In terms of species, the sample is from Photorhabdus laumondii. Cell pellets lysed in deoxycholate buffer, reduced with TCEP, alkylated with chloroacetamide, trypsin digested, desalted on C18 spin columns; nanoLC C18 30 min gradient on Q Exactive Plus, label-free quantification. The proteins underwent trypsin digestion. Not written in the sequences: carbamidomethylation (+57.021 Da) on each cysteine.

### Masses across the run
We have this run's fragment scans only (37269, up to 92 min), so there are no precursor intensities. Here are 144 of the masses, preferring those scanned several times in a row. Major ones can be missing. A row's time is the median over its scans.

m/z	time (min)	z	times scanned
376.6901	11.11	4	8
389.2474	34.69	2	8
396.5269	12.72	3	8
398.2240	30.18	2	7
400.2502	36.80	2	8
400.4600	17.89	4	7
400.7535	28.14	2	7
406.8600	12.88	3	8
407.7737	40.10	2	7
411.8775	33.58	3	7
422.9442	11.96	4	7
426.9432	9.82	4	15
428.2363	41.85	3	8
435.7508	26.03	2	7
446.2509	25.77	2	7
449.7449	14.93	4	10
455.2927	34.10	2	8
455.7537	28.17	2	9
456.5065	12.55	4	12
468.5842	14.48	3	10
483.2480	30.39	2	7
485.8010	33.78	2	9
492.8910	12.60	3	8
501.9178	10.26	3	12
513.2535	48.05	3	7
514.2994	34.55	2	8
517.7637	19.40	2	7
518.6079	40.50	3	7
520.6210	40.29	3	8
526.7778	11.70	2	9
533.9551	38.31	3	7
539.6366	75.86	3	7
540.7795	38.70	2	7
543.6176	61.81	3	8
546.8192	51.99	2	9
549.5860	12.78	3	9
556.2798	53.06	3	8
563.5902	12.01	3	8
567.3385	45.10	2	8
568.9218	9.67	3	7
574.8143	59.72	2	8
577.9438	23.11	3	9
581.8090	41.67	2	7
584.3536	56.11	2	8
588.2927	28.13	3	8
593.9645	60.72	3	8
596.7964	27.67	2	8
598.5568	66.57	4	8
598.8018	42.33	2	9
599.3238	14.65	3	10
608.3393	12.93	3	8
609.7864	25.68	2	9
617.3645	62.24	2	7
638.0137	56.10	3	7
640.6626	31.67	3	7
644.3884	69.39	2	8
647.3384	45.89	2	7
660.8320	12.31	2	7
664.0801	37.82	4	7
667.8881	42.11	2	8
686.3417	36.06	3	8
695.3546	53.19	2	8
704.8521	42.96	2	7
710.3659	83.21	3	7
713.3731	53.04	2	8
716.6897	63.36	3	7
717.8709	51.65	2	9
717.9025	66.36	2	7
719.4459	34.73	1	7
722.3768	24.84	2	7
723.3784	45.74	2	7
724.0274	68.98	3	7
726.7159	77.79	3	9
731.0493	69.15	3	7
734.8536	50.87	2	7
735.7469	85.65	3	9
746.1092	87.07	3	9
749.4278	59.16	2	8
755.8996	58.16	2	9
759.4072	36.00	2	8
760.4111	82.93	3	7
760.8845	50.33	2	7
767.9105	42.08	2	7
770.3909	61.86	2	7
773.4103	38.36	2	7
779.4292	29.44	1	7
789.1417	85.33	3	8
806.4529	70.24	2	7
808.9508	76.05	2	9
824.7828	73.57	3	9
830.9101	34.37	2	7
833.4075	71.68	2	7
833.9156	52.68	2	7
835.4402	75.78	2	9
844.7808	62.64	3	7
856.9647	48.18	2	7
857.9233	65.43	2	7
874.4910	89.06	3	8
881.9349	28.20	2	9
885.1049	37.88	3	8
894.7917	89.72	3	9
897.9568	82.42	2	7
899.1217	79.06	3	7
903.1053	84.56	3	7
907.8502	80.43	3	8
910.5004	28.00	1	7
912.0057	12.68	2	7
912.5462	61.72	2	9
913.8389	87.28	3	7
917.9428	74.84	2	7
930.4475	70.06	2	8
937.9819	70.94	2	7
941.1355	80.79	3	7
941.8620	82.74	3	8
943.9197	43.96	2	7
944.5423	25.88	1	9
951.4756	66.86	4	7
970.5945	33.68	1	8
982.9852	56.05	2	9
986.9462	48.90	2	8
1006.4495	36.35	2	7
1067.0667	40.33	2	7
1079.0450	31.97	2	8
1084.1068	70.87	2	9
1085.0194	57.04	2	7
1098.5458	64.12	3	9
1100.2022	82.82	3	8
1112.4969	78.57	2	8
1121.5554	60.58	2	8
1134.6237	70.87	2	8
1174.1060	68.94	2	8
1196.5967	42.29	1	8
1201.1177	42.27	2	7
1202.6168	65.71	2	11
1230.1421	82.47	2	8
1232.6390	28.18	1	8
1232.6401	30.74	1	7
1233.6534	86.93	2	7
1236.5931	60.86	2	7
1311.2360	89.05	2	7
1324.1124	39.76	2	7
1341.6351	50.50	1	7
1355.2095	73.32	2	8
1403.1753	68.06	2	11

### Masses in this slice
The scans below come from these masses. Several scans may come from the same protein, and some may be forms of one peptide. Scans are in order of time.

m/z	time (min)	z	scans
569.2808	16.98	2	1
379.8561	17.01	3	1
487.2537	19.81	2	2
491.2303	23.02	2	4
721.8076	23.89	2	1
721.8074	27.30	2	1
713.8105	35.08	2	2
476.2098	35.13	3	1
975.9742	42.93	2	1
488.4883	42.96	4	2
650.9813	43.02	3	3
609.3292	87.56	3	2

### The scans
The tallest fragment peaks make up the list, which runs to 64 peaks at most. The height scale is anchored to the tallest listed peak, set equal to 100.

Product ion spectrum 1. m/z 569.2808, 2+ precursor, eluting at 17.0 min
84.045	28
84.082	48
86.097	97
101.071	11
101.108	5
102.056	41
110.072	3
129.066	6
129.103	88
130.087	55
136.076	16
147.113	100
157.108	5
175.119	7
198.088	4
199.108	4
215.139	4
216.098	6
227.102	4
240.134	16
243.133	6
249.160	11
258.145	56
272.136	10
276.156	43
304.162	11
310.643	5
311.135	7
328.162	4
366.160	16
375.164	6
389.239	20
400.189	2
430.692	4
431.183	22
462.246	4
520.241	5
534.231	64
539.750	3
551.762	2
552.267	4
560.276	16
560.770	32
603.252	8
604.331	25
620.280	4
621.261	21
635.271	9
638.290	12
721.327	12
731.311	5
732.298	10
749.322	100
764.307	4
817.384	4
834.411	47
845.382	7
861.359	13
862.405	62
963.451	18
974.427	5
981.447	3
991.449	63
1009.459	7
Proposed peptide: RDFDSQLEK
Est. probability: 99%
From: Citrate synthase (GPY51_02795, A0A6L9JJ64)
Peaks accounted for:
mz,ion
147.113,y1
276.156,y2
389.239,y3
604.331,y5
981.447,y8
272.136,b2
534.231,b4
621.261,b5
311.135,b5^2+
749.322,b6
375.164,b6^2+
862.405,b7
991.449,b8
129.103,y1-H2O
130.087,y1-NH3
258.145,y2-H2O
963.451,y8-H2O
603.252,b5-H2O
731.311,b6-H2O
732.298,b6-NH3
366.160,b6-H2O^2+
845.382,b7-NH3
974.427,b8-NH3
721.327,a6
834.411,a7
560.276,prec-H2O^2+
560.770,prec-NH3^2+
198.088,internal SQ-H2O
215.139,internal LE-CO
216.098,internal SQ
243.133,internal LE
84.045,imm(E-H2O)
84.082,imm(K-NH3)
86.097,imm(L/I)
101.071,imm(Q)
101.108,imm(K)
102.056,imm(E)

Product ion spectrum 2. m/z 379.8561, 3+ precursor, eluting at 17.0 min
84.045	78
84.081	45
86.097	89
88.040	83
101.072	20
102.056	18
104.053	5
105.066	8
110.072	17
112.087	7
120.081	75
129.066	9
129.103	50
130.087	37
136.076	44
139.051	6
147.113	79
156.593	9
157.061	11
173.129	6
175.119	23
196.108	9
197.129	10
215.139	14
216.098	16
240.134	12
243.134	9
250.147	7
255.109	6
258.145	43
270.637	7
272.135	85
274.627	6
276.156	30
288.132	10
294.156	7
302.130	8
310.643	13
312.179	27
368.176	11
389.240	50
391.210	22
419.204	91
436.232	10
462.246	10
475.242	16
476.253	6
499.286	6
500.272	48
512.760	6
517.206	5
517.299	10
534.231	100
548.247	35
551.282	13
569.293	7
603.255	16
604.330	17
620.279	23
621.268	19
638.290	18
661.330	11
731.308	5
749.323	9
The same neutral mass as scan 1, in a different charge state and at about the same time. Shared peaks include scan 1's b2, b4, b5, b6, y1, y2, y3 and y5.
Proposed peptide: RDFDSQLEK
Est. probability: 99%
From: Citrate synthase (GPY51_02795, A0A6L9JJ64)
Peaks accounted for:
mz,ion
147.113,y1
276.156,y2
389.240,y3
517.299,y4
604.330,y5
272.135,b2
419.204,b3
534.231,b4
621.268,b5
749.323,b6
129.103,y1-H2O
130.087,y1-NH3
258.145,y2-H2O
499.286,y4-H2O
500.272,y4-NH3
250.147,y4-H2O^2+
294.156,y5-NH3^2+
255.109,b2-NH3
517.206,b4-NH3
603.255,b5-H2O
302.130,b5-H2O^2+
731.308,b6-H2O
391.210,a3
215.139,internal LE-CO
216.098,internal SQ
243.134,internal LE
84.045,imm(E-H2O)
84.081,imm(K-NH3)
86.097,imm(L/I)
88.040,imm(D)
101.072,imm(Q)
102.056,imm(E)
112.087,imm(R-NH3)
120.081,imm(F)

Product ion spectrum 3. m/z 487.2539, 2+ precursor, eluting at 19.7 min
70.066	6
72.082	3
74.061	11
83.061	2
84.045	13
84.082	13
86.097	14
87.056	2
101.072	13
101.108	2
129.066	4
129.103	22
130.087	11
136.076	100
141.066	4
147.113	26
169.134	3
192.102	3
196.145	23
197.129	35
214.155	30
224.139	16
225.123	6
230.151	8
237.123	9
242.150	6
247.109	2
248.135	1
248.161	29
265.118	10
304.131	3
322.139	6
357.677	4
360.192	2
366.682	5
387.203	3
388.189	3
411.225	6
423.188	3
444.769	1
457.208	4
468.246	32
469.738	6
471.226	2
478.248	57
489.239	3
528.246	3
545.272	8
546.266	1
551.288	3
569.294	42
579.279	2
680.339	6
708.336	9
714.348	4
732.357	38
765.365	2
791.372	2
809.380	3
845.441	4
Proposed peptide: QLYTGYTK
Est. probability: 99%
From: Citrate synthase (GPY51_02795, A0A6L9JJ64)
Peaks accounted for:
mz,ion
147.113,y1
248.161,y2
411.225,y3
468.246,y4
569.294,y5
732.357,y6
366.682,y6^2+
845.441,y7
242.150,b2
129.103,y1-H2O
130.087,y1-NH3
230.151,y2-H2O
551.288,y5-H2O
714.348,y6-H2O
357.677,y6-H2O^2+
224.139,b2-H2O
225.123,b2-NH3
387.203,b3-H2O
388.189,b3-NH3
489.239,b4-NH3
545.272,b5-H2O
708.336,b6-H2O
809.380,b7-H2O
101.072,a1
214.155,a2
478.248,prec-H2O^2+
237.123,internal YT-CO
247.109,internal YT-H2O
265.118,internal YT
304.131,internal YTG-H2O
322.139,internal YTG
423.188,internal TGYT
74.061,imm(T)
84.045,imm(Q-NH3)
84.082,imm(K-NH3)
86.097,imm(L/I)
101.108,imm(K)
136.076,imm(Y)
546.266,b5-H2O M+1

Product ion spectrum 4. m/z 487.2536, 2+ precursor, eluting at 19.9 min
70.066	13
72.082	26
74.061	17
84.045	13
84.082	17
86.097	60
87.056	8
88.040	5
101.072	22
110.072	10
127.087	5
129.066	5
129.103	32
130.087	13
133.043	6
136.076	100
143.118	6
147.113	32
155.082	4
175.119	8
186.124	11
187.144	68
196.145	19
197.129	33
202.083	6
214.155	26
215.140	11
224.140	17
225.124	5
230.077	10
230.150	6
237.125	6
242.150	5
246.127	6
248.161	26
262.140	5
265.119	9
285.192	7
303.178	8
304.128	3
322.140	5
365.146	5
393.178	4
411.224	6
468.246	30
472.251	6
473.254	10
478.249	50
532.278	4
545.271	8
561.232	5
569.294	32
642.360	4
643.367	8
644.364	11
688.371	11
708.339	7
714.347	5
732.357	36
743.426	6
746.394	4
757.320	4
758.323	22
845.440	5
The same precursor as scan 3 and at about the same time. Shared peaks include scan 3's b2, y1, y2, y3, y4, y5, y6 and y7.
Proposed peptide: QLYTGYTK
Est. probability: 99%
From: Citrate synthase (GPY51_02795, A0A6L9JJ64)
Peaks accounted for:
mz,ion
147.113,y1
248.161,y2
411.224,y3
468.246,y4
569.294,y5
732.357,y6
845.440,y7
242.150,b2
129.103,y1-H2O
130.087,y1-NH3
230.150,y2-H2O
714.347,y6-H2O
224.140,b2-H2O
225.124,b2-NH3
545.271,b5-H2O
708.339,b6-H2O
101.072,a1
214.155,a2
478.249,prec-H2O^2+
237.125,internal YT-CO
265.119,internal YT
304.128,internal YTG-H2O
322.140,internal YTG
74.061,imm(T)
84.045,imm(Q-NH3)
84.082,imm(K-NH3)
86.097,imm(L/I)
136.076,imm(Y)

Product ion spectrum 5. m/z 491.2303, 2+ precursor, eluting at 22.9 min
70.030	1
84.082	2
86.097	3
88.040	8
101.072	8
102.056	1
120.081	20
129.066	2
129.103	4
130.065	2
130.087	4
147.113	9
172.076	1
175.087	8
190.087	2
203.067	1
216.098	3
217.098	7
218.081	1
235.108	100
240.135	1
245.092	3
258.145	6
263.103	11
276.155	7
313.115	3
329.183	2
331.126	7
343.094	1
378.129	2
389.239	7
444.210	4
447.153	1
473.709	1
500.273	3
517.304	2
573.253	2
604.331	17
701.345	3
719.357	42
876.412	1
Compared with scan 2, this peptide measures about 156.10 Da lighter. The peaks in common include scan 2's y1, y2, y3, y4 and y5. Moved by the same mass: scan 2's b3 to 263.103 (b2 here), b4 to 378.129 (b3 here).
Proposed peptide: DFDSQLEK
Est. probability: 99%
From: Citrate synthase (GPY51_02795, A0A6L9JJ64)
Peaks accounted for:
mz,ion
147.113,y1
276.155,y2
389.239,y3
517.304,y4
604.331,y5
719.357,y6
263.103,b2
378.129,b3
129.103,y1-H2O
130.087,y1-NH3
258.145,y2-H2O
500.273,y4-NH3
701.345,y6-H2O
245.092,b2-H2O
447.153,b4-H2O
88.040,a1
235.108,a2
203.067,internal DS
216.098,internal SQ
313.115,internal DSQ-H2O
329.183,internal SQL
331.126,internal DSQ
444.210,internal DSQL
84.082,imm(K-NH3)
86.097,imm(L/I)
101.072,imm(Q)
102.056,imm(E)
120.081,imm(F)

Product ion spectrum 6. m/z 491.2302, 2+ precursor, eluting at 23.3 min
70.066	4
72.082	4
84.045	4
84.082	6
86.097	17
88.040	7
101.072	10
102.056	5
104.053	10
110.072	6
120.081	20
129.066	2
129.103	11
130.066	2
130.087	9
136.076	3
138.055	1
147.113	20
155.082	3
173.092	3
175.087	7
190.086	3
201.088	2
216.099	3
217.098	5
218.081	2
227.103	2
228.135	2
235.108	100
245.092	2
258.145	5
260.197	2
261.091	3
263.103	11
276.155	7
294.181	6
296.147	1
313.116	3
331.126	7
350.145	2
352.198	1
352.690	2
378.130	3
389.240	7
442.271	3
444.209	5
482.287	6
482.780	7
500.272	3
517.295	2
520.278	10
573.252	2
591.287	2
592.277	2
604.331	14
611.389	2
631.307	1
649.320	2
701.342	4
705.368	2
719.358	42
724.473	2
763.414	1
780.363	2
The same precursor as scan 5 and at about the same time. Recurring here: scan 5's b2, b3, y1, y2, y3, y4, y5 and y6.
Proposed peptide: DFDSQLEK
Est. probability: 99%
From: Citrate synthase (GPY51_02795, A0A6L9JJ64)
Peaks accounted for:
mz,ion
147.113,y1
276.155,y2
389.240,y3
517.295,y4
604.331,y5
719.358,y6
263.103,b2
378.130,b3
129.103,y1-H2O
130.087,y1-NH3
258.145,y2-H2O
500.272,y4-NH3
701.342,y6-H2O
245.092,b2-H2O
88.040,a1
235.108,a2
216.099,internal SQ
313.116,internal DSQ-H2O
331.126,internal DSQ
444.209,internal DSQL
84.045,imm(E-H2O)
84.082,imm(K-NH3)
86.097,imm(L/I)
101.072,imm(Q)
102.056,imm(E)
120.081,imm(F)

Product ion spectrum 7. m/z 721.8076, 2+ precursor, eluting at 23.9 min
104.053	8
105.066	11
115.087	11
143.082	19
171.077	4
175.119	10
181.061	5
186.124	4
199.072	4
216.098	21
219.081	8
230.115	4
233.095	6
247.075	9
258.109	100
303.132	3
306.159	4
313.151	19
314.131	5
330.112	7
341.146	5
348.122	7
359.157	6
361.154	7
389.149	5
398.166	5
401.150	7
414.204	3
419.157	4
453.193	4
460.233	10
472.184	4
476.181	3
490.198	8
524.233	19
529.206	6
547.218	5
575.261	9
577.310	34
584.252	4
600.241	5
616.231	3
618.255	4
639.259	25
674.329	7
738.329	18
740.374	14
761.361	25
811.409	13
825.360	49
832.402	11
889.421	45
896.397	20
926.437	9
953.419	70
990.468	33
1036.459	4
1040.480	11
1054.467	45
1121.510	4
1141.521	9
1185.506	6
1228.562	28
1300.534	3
Proposed peptide: AADMTGASVDAM[Oxidation]MR
Est. probability: 90%
Competing matches: AADMTGASVDAMM[Oxidation]R - 10%
The doubt is over which residue is modified.
From: Large ribosomal subunit protein uL11 (rplK, P60103)
Fragments explained for the leading candidate:
mz,ion
175.119,y1
306.159,y2
453.193,y3
524.233,y4
639.259,y5
738.329,y6
825.360,y7
896.397,y8
953.419,y9
1054.467,y10
1185.506,y11
1300.534,y12
143.082,b2
258.109,b3
389.149,b4
490.198,b5
547.218,b6
618.255,b7
460.233,y4-CH4SO
575.261,y5-CH4SO
674.329,y6-CH4SO
761.361,y7-CH4SO
832.402,y8-CH4SO
889.421,y9-CH4SO
990.468,y10-CH4SO
1036.459,y10-H2O
1121.510,y11-CH4SO
584.252,y11-H2O^2+
472.184,b5-H2O
529.206,b6-H2O
600.241,b7-H2O
115.087,a2
230.115,a3
361.154,a4
216.098,internal GAS
219.081,internal AM[Oxidation]
233.095,internal MT
247.075,internal DM
330.112,internal DMT-H2O
348.122,internal DMT
419.157,internal ADMT
104.053,imm(M)

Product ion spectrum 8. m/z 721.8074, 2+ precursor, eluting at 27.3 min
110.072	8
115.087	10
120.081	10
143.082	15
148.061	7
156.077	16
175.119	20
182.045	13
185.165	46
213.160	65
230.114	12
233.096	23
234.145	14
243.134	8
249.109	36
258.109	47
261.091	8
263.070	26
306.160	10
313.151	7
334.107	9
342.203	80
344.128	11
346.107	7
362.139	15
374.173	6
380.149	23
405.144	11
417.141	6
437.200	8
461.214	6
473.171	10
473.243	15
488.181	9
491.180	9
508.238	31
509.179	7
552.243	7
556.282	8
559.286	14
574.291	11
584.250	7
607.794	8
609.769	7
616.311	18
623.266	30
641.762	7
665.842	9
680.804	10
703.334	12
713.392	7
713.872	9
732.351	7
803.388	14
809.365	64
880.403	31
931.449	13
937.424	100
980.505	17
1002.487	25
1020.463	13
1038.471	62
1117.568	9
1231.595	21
Same precursor as scan 7, but 3 min later. A modification may sit on another residue here, which would move the fragments between the two sites. Shared peaks include scan 7's b2, b3, y1 and y2.
Proposed peptide: AADM[Oxidation]TGASVDAMMR
Est. probability: 99%
From: Large ribosomal subunit protein uL11 (rplK, P60103)
Peaks accounted for:
mz,ion
175.119,y1
306.160,y2
437.200,y3
508.238,y4
623.266,y5
809.365,y7
880.403,y8
937.424,y9
1038.471,y10
143.082,b2
258.109,b3
405.144,b4
1020.463,y10-H2O
584.250,y11-H2O^2+
641.762,y12-H2O^2+
488.181,b5-H2O
115.087,a2
230.114,a3
263.070,internal DM[Oxidation]
334.107,internal ADM[Oxidation]
Probable second peptide in the scan: IVTQAQAEIDAER, charge 2, m/z 722.38; its peaks: b2 213.160, y6 732.351, y7 803.388, y8 931.449, y9 1002.487, y11 1231.595

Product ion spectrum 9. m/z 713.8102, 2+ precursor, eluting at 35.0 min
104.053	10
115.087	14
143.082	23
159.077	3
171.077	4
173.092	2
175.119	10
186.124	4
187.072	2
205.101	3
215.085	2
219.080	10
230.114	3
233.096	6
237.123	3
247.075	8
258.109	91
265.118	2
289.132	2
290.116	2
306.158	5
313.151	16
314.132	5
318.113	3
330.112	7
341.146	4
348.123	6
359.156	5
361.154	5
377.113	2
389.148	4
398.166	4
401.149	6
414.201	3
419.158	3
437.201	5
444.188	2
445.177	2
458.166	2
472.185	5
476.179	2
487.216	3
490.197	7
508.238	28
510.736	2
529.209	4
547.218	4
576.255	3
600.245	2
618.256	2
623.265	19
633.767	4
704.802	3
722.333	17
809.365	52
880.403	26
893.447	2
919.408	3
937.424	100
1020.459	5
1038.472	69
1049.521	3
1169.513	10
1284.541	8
Relative to scan 8, the neutral mass is about 15.99 Da lighter. Shared peaks include that scan's y2, y3, y4, y5, y7, y8, y9 and y10. Moved by the same mass: scan 8's b4 to 389.148.
Proposed peptide: AADMTGASVDAMMR
Est. probability: 99%
From: Large ribosomal subunit protein uL11 (rplK, P60103)
Peaks accounted for:
mz,ion
175.119,y1
306.158,y2
437.201,y3
508.238,y4
623.265,y5
722.333,y6
809.365,y7
880.403,y8
937.424,y9
1038.472,y10
1169.513,y11
1284.541,y12
143.082,b2
258.109,b3
389.148,b4
490.197,b5
547.218,b6
618.256,b7
289.132,y2-NH3
1020.459,y10-H2O
510.736,y10-H2O^2+
576.255,y11-H2O^2+
633.767,y12-H2O^2+
472.185,b5-H2O
529.209,b6-H2O
600.245,b7-H2O
115.087,a2
230.114,a3
361.154,a4
704.802,prec-H2O^2+
159.077,internal TG
187.072,internal AD
205.101,internal MT-CO
215.085,internal MT-H2O
219.080,internal DM-CO
233.096,internal MT
247.075,internal DM
290.116,internal MTG
318.113,internal ADM
330.112,internal DMT-H2O
348.123,internal DMT
419.158,internal ADMT
104.053,imm(M)

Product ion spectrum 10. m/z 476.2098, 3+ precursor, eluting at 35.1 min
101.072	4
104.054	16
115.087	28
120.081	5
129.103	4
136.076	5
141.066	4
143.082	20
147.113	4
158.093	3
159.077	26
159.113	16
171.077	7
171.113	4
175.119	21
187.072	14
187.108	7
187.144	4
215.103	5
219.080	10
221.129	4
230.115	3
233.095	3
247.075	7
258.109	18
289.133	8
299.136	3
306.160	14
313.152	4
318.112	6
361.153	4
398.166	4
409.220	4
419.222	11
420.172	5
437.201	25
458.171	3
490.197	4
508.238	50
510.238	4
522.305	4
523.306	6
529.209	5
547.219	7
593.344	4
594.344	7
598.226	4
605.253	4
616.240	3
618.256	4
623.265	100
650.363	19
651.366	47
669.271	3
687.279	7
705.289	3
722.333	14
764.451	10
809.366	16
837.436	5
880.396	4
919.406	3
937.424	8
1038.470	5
The same neutral mass as scan 9, in a different charge state and at about the same time. The peaks in common include that scan's y3, y4, y5, y6, y7, y8, y9 and y10.
Proposed peptide: AADMTGASVDAMMR
Est. probability: 99%
From: Large ribosomal subunit protein uL11 (rplK, P60103)
Peaks accounted for:
mz,ion
175.119,y1
306.160,y2
437.201,y3
508.238,y4
623.265,y5
722.333,y6
809.366,y7
880.396,y8
937.424,y9
1038.470,y10
143.082,b2
258.109,b3
490.197,b5
547.219,b6
618.256,b7
705.289,b8
158.093,y1-NH3
289.133,y2-NH3
420.172,y3-NH3
605.253,y5-H2O
529.209,b6-H2O
687.279,b8-H2O
115.087,a2
230.115,a3
141.066,internal TG-H2O
159.077,internal TG
159.113,internal SV-CO
187.072,internal AD
187.108,internal SV
215.103,internal VD
219.080,internal DM-CO
233.095,internal MT
247.075,internal DM
318.112,internal ADM
361.153,internal MTGA
104.054,imm(M)

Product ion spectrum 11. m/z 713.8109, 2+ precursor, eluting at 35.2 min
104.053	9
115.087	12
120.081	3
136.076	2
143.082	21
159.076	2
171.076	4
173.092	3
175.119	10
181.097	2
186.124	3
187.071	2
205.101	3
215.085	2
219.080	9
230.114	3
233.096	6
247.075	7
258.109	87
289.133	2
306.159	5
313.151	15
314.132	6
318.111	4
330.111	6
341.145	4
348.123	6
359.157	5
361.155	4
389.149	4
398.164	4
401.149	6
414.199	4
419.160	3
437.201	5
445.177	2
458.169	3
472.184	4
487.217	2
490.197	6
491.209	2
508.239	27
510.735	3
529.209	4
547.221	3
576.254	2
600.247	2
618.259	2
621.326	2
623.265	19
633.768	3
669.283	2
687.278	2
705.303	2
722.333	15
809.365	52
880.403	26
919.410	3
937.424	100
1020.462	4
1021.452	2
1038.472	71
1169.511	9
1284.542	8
Same neutral mass as scan 10, at another charge and at about the same time. Recurring here: scan 10's y3, y4, y5, y6, y7, y8, y9 and y10.
Proposed peptide: AADMTGASVDAMMR
Est. probability: 99%
From: Large ribosomal subunit protein uL11 (rplK, P60103)
Peaks accounted for:
mz,ion
175.119,y1
306.159,y2
437.201,y3
508.239,y4
623.265,y5
722.333,y6
809.365,y7
880.403,y8
937.424,y9
1038.472,y10
1169.511,y11
1284.542,y12
143.082,b2
258.109,b3
389.149,b4
490.197,b5
547.221,b6
618.259,b7
289.133,y2-NH3
491.209,y4-NH3
1020.462,y10-H2O
1021.452,y10-NH3
510.735,y10-H2O^2+
576.254,y11-H2O^2+
633.768,y12-H2O^2+
669.283,y13-H2O^2+
472.184,b5-H2O
529.209,b6-H2O
600.247,b7-H2O
687.278,b8-H2O
115.087,a2
230.114,a3
361.155,a4
159.076,internal TG
187.071,internal AD
205.101,internal MT-CO
215.085,internal MT-H2O
219.080,internal DM-CO
233.096,internal MT
247.075,internal DM
318.111,internal ADM
330.111,internal DMT-H2O
348.123,internal DMT
419.160,internal ADMT
104.053,imm(M)

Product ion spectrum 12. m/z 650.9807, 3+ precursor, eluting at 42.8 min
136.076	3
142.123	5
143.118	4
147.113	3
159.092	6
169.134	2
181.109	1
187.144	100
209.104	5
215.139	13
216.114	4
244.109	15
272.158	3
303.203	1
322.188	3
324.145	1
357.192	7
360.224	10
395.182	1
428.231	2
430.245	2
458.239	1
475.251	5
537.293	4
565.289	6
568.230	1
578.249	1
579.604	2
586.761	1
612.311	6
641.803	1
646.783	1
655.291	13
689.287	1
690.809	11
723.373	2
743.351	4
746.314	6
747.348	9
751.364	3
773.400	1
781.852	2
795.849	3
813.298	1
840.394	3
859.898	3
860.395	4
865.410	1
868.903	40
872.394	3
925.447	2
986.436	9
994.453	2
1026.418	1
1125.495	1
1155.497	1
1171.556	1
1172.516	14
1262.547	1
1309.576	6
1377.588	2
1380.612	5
Proposed peptide: TIGWIAHWNEMHDGGVK
Est. probability: 99%
From: Citrate synthase (GPY51_02795, A0A6L9JJ64)
Peaks accounted for:
mz,ion
147.113,y1
303.203,y3
360.224,y4
475.251,y5
612.311,y6
743.351,y7
872.394,y8
986.436,y9
1172.516,y10
586.761,y10^2+
1309.576,y11
655.291,y11^2+
1380.612,y12
690.809,y12^2+
747.348,y13^2+
840.394,y14^2+
868.903,y15^2+
579.604,y15^3+
925.447,y16^2+
215.139,b2
272.158,b3
458.239,b4
1155.497,y10-NH3
578.249,y10-NH3^2+
646.783,y11-NH3^2+
859.898,y15-H2O^2+
860.395,y15-NH3^2+
187.144,a2
430.245,a4
181.109,internal AH-CO
209.104,internal AH
216.114,internal GW-CO
244.109,internal GW
322.188,internal IAH
324.145,internal HW
357.192,internal IGW
395.182,internal AHW
428.231,internal GWIA
159.092,imm(W)

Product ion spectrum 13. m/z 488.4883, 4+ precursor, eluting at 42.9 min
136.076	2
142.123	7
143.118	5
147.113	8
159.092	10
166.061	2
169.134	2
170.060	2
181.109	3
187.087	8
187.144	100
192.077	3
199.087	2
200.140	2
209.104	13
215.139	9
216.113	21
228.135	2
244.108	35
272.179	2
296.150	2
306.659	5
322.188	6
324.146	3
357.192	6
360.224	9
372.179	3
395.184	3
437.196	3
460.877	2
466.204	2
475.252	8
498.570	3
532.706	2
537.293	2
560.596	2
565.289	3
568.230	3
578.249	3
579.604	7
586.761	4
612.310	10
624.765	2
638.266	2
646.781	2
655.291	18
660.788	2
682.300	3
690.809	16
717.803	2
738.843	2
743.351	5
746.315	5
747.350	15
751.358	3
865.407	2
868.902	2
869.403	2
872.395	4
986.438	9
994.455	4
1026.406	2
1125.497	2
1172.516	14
Same neutral mass as scan 12, at another charge and at about the same time. The peaks in common include that scan's y9, y10, y10^2+, y11^2+, y12^2+, y13^2+, y15^2+ and y15^3+.
Proposed peptide: TIGWIAHWNEMHDGGVK
Est. probability: 99%
From: Citrate synthase (GPY51_02795, A0A6L9JJ64)
Peaks accounted for:
mz,ion
147.113,y1
360.224,y4
475.252,y5
612.310,y6
306.659,y6^2+
743.351,y7
372.179,y7^2+
872.395,y8
986.438,y9
1172.516,y10
586.761,y10^2+
655.291,y11^2+
437.196,y11^3+
690.809,y12^2+
460.877,y12^3+
747.350,y13^2+
498.570,y13^3+
560.596,y14^3+
868.902,y15^2+
579.604,y15^3+
215.139,b2
738.843,b12^2+
578.249,y10-NH3^2+
646.781,y11-NH3^2+
682.300,y12-NH3^2+
187.144,a2
181.109,internal AH-CO
209.104,internal AH
216.113,internal GW-CO
244.108,internal GW
296.150,internal HW-CO
322.188,internal IAH
324.146,internal HW
357.192,internal IGW
395.184,internal AHW
159.092,imm(W)
869.403,y15^2+ M+1

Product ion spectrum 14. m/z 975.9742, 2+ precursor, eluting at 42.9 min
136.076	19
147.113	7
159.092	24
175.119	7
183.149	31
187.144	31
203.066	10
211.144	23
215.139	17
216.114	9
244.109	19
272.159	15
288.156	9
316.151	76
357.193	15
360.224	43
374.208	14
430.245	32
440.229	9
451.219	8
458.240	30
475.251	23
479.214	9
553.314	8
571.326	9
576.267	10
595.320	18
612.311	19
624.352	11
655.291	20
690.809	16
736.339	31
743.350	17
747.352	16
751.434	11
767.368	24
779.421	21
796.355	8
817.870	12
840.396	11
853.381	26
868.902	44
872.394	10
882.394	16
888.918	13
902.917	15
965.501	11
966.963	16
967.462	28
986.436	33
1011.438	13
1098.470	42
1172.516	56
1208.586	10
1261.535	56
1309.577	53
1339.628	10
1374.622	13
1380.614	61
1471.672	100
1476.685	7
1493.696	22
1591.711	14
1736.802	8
The same neutral mass as scan 13, at another charge and at about the same time. Recurring here: scan 13's y7, y8, y9, y10, y11^2+, y12^2+, y13^2+ and y15^2+.
Proposed peptide: TIGWIAHWNEMHDGGVK
Est. probability: 90%
From: Citrate synthase (GPY51_02795, A0A6L9JJ64)
Peaks accounted for:
mz,ion
147.113,y1
360.224,y4
475.251,y5
612.311,y6
743.350,y7
872.394,y8
986.436,y9
1172.516,y10
1309.577,y11
655.291,y11^2+
1380.614,y12
690.809,y12^2+
1493.696,y13
747.352,y13^2+
840.396,y14^2+
1736.802,y15
868.902,y15^2+
215.139,b2
272.159,b3
458.240,b4
571.326,b5
779.421,b7
965.501,b8
1208.586,b10
1339.628,b11
1476.685,b12
1591.711,b13
796.355,b13^2+
853.381,b15^2+
902.917,b16^2+
440.229,b4-H2O
553.314,b5-H2O
624.352,b6-H2O
187.144,a2
430.245,a4
751.434,a7
966.963,prec-H2O^2+
967.462,prec-NH3^2+
216.114,internal GW-CO
244.109,internal GW
357.193,internal IGW
159.092,imm(W)

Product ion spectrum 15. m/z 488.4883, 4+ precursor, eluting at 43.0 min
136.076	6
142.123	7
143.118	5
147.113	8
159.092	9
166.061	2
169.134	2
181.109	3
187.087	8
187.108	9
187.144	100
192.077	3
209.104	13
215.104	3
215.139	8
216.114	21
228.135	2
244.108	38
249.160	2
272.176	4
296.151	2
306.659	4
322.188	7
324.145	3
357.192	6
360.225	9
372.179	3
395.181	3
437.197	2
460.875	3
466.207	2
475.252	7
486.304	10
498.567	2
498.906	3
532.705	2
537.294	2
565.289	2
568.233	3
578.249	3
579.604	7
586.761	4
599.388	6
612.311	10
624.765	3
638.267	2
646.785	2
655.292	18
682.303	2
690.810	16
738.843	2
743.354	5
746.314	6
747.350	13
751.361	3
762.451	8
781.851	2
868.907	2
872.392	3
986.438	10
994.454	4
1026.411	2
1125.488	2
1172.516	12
The same precursor as scan 13 and at about the same time. The peaks in common include scan 13's y11^2+, y11^3+, y12^2+, y12^3+, y13^2+, y13^3+, y15^2+ and y15^3+.
Proposed peptide: TIGWIAHWNEMHDGGVK
Est. probability: 99%
From: Citrate synthase (GPY51_02795, A0A6L9JJ64)
Peaks accounted for:
mz,ion
147.113,y1
360.225,y4
475.252,y5
612.311,y6
306.659,y6^2+
743.354,y7
372.179,y7^2+
872.392,y8
986.438,y9
1172.516,y10
586.761,y10^2+
655.292,y11^2+
437.197,y11^3+
690.810,y12^2+
460.875,y12^3+
747.350,y13^2+
498.567,y13^3+
868.907,y15^2+
579.604,y15^3+
215.139,b2
738.843,b12^2+
578.249,y10-NH3^2+
682.303,y12-NH3^2+
187.144,a2
181.109,internal AH-CO
209.104,internal AH
216.114,internal GW-CO
244.108,internal GW
296.151,internal HW-CO
322.188,internal IAH
324.145,internal HW
357.192,internal IGW
395.181,internal AHW
159.092,imm(W)
498.906,y13^3+ M+1

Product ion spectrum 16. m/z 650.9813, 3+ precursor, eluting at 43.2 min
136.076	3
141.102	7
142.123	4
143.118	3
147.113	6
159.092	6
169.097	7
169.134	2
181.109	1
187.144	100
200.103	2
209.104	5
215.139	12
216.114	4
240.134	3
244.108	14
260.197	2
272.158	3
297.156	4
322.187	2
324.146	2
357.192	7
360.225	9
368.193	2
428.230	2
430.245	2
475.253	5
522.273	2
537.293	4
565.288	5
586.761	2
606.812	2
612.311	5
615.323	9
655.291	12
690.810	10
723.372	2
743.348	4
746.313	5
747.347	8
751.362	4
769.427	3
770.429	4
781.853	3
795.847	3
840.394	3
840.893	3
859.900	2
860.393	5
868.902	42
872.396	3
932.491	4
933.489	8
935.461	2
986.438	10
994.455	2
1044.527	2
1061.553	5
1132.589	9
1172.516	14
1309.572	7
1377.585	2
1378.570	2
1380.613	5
Same precursor as scan 12 and at about the same time. Shared peaks include scan 12's y10^2+, y11, y11^2+, y12, y12^2+, y13^2+, y14^2+ and y15^2+.
Proposed peptide: TIGWIAHWNEMHDGGVK
Est. probability: 99%
From: Citrate synthase (GPY51_02795, A0A6L9JJ64)
Peaks accounted for:
mz,ion
147.113,y1
360.225,y4
475.253,y5
612.311,y6
743.348,y7
872.396,y8
986.438,y9
1172.516,y10
586.761,y10^2+
1309.572,y11
655.291,y11^2+
1380.613,y12
690.810,y12^2+
747.347,y13^2+
840.394,y14^2+
868.902,y15^2+
215.139,b2
272.158,b3
859.900,y15-H2O^2+
860.393,y15-NH3^2+
187.144,a2
181.109,internal AH-CO
209.104,internal AH
216.114,internal GW-CO
244.108,internal GW
322.187,internal IAH
324.146,internal HW
357.192,internal IGW
428.230,internal GWIA
159.092,imm(W)
840.893,y14^2+ M+1

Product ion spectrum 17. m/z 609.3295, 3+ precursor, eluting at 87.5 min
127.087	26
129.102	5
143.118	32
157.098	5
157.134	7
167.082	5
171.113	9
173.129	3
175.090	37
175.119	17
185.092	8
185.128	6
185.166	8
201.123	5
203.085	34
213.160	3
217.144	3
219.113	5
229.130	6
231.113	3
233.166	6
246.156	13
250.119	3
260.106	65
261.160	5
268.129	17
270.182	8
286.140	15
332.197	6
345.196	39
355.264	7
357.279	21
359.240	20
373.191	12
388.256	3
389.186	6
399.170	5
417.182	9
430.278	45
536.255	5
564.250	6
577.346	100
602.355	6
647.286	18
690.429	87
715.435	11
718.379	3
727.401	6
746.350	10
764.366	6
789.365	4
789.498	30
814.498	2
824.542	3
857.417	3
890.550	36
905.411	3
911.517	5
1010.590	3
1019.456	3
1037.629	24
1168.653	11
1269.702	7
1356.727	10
Proposed peptide: AMGIPSTMFTVIFAIAR
Est. probability: 99%
From: Citrate synthase (GPY51_02795, A0A6L9JJ64)
Peaks accounted for:
mz,ion
175.119,y1
246.156,y2
359.240,y3
430.278,y4
577.346,y5
690.429,y6
789.498,y7
890.550,y8
1168.653,y10
1269.702,y11
1356.727,y12
727.401,y13^2+
203.085,b2
260.106,b3
373.191,b4
789.365,b8
229.130,y2-NH3
175.090,a2
345.196,a4
143.118,internal GI-CO
157.098,internal PS-CO
157.134,internal AI-CO
167.082,internal PS-H2O
171.113,internal GI
173.129,internal TV-CO
185.092,internal PS
185.128,internal AI
185.166,internal VI-CO
201.123,internal TV
213.160,internal VI
219.113,internal FA
233.166,internal IF-CO
261.160,internal IF
268.129,internal PST-H2O
286.140,internal PST
332.197,internal IFA
417.182,internal PSTM
564.250,internal PSTMF

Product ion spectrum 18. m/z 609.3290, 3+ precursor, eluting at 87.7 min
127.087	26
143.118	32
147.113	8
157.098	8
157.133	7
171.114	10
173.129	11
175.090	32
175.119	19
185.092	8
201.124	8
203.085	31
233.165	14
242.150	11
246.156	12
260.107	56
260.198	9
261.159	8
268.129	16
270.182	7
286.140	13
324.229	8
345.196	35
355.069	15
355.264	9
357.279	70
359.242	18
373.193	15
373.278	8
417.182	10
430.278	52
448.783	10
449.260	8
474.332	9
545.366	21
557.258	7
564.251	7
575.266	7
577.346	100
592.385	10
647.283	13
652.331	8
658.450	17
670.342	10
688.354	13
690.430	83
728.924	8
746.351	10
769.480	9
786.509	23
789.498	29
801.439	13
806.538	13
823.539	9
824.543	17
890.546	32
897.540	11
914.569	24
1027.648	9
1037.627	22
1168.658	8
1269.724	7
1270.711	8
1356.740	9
The same precursor as scan 17 and at about the same time. Recurring here: that scan's y3, y4, y5, y6, y7, y8, y10 and y12.
Proposed peptide: AMGIPSTMFTVIFAIAR
Est. probability: 99%
From: Citrate synthase (GPY51_02795, A0A6L9JJ64)
Peaks accounted for:
mz,ion
175.119,y1
246.156,y2
359.242,y3
430.278,y4
577.346,y5
690.430,y6
789.498,y7
890.546,y8
1168.658,y10
1356.740,y12
203.085,b2
260.107,b3
373.193,b4
175.090,a2
345.196,a4
143.118,internal GI-CO
157.098,internal PS-CO
171.114,internal GI
173.129,internal TV-CO
185.092,internal PS
201.124,internal TV
233.165,internal IF-CO
261.159,internal IF
268.129,internal PST-H2O
286.140,internal PST
417.182,internal PSTM
564.251,internal PSTMF

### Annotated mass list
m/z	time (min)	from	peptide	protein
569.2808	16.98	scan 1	RDFDSQLEK	Citrate synthase (A0A6L9JJ64)
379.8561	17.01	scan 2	RDFDSQLEK	Citrate synthase (A0A6L9JJ64)
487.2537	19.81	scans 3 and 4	QLYTGYTK	Citrate synthase (A0A6L9JJ64)
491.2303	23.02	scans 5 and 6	DFDSQLEK	Citrate synthase (A0A6L9JJ64)
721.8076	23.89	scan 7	AADMTGASVDAM[Oxidation]MR (site uncertain)	rplK
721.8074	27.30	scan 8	AADM[Oxidation]TGASVDAMMR	rplK
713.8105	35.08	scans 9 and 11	AADMTGASVDAMMR	rplK
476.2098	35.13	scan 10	AADMTGASVDAMMR	rplK
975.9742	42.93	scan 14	TIGWIAHWNEMHDGGVK	Citrate synthase (A0A6L9JJ64)
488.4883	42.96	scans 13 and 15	TIGWIAHWNEMHDGGVK	Citrate synthase (A0A6L9JJ64)
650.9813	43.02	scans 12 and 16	TIGWIAHWNEMHDGGVK	Citrate synthase (A0A6L9JJ64)
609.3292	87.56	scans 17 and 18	AMGIPSTMFTVIFAIAR	Citrate synthase (A0A6L9JJ64)

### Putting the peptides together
- Scans 1, 2, 3, 4, 5, 6, 12, 13, 14, 15, 16, 17 and 18: 5 peptides of Citrate synthase (GPY51_02795, A0A6L9JJ64). These scans cover residues 372-405 and 411-427 of its 427 residues.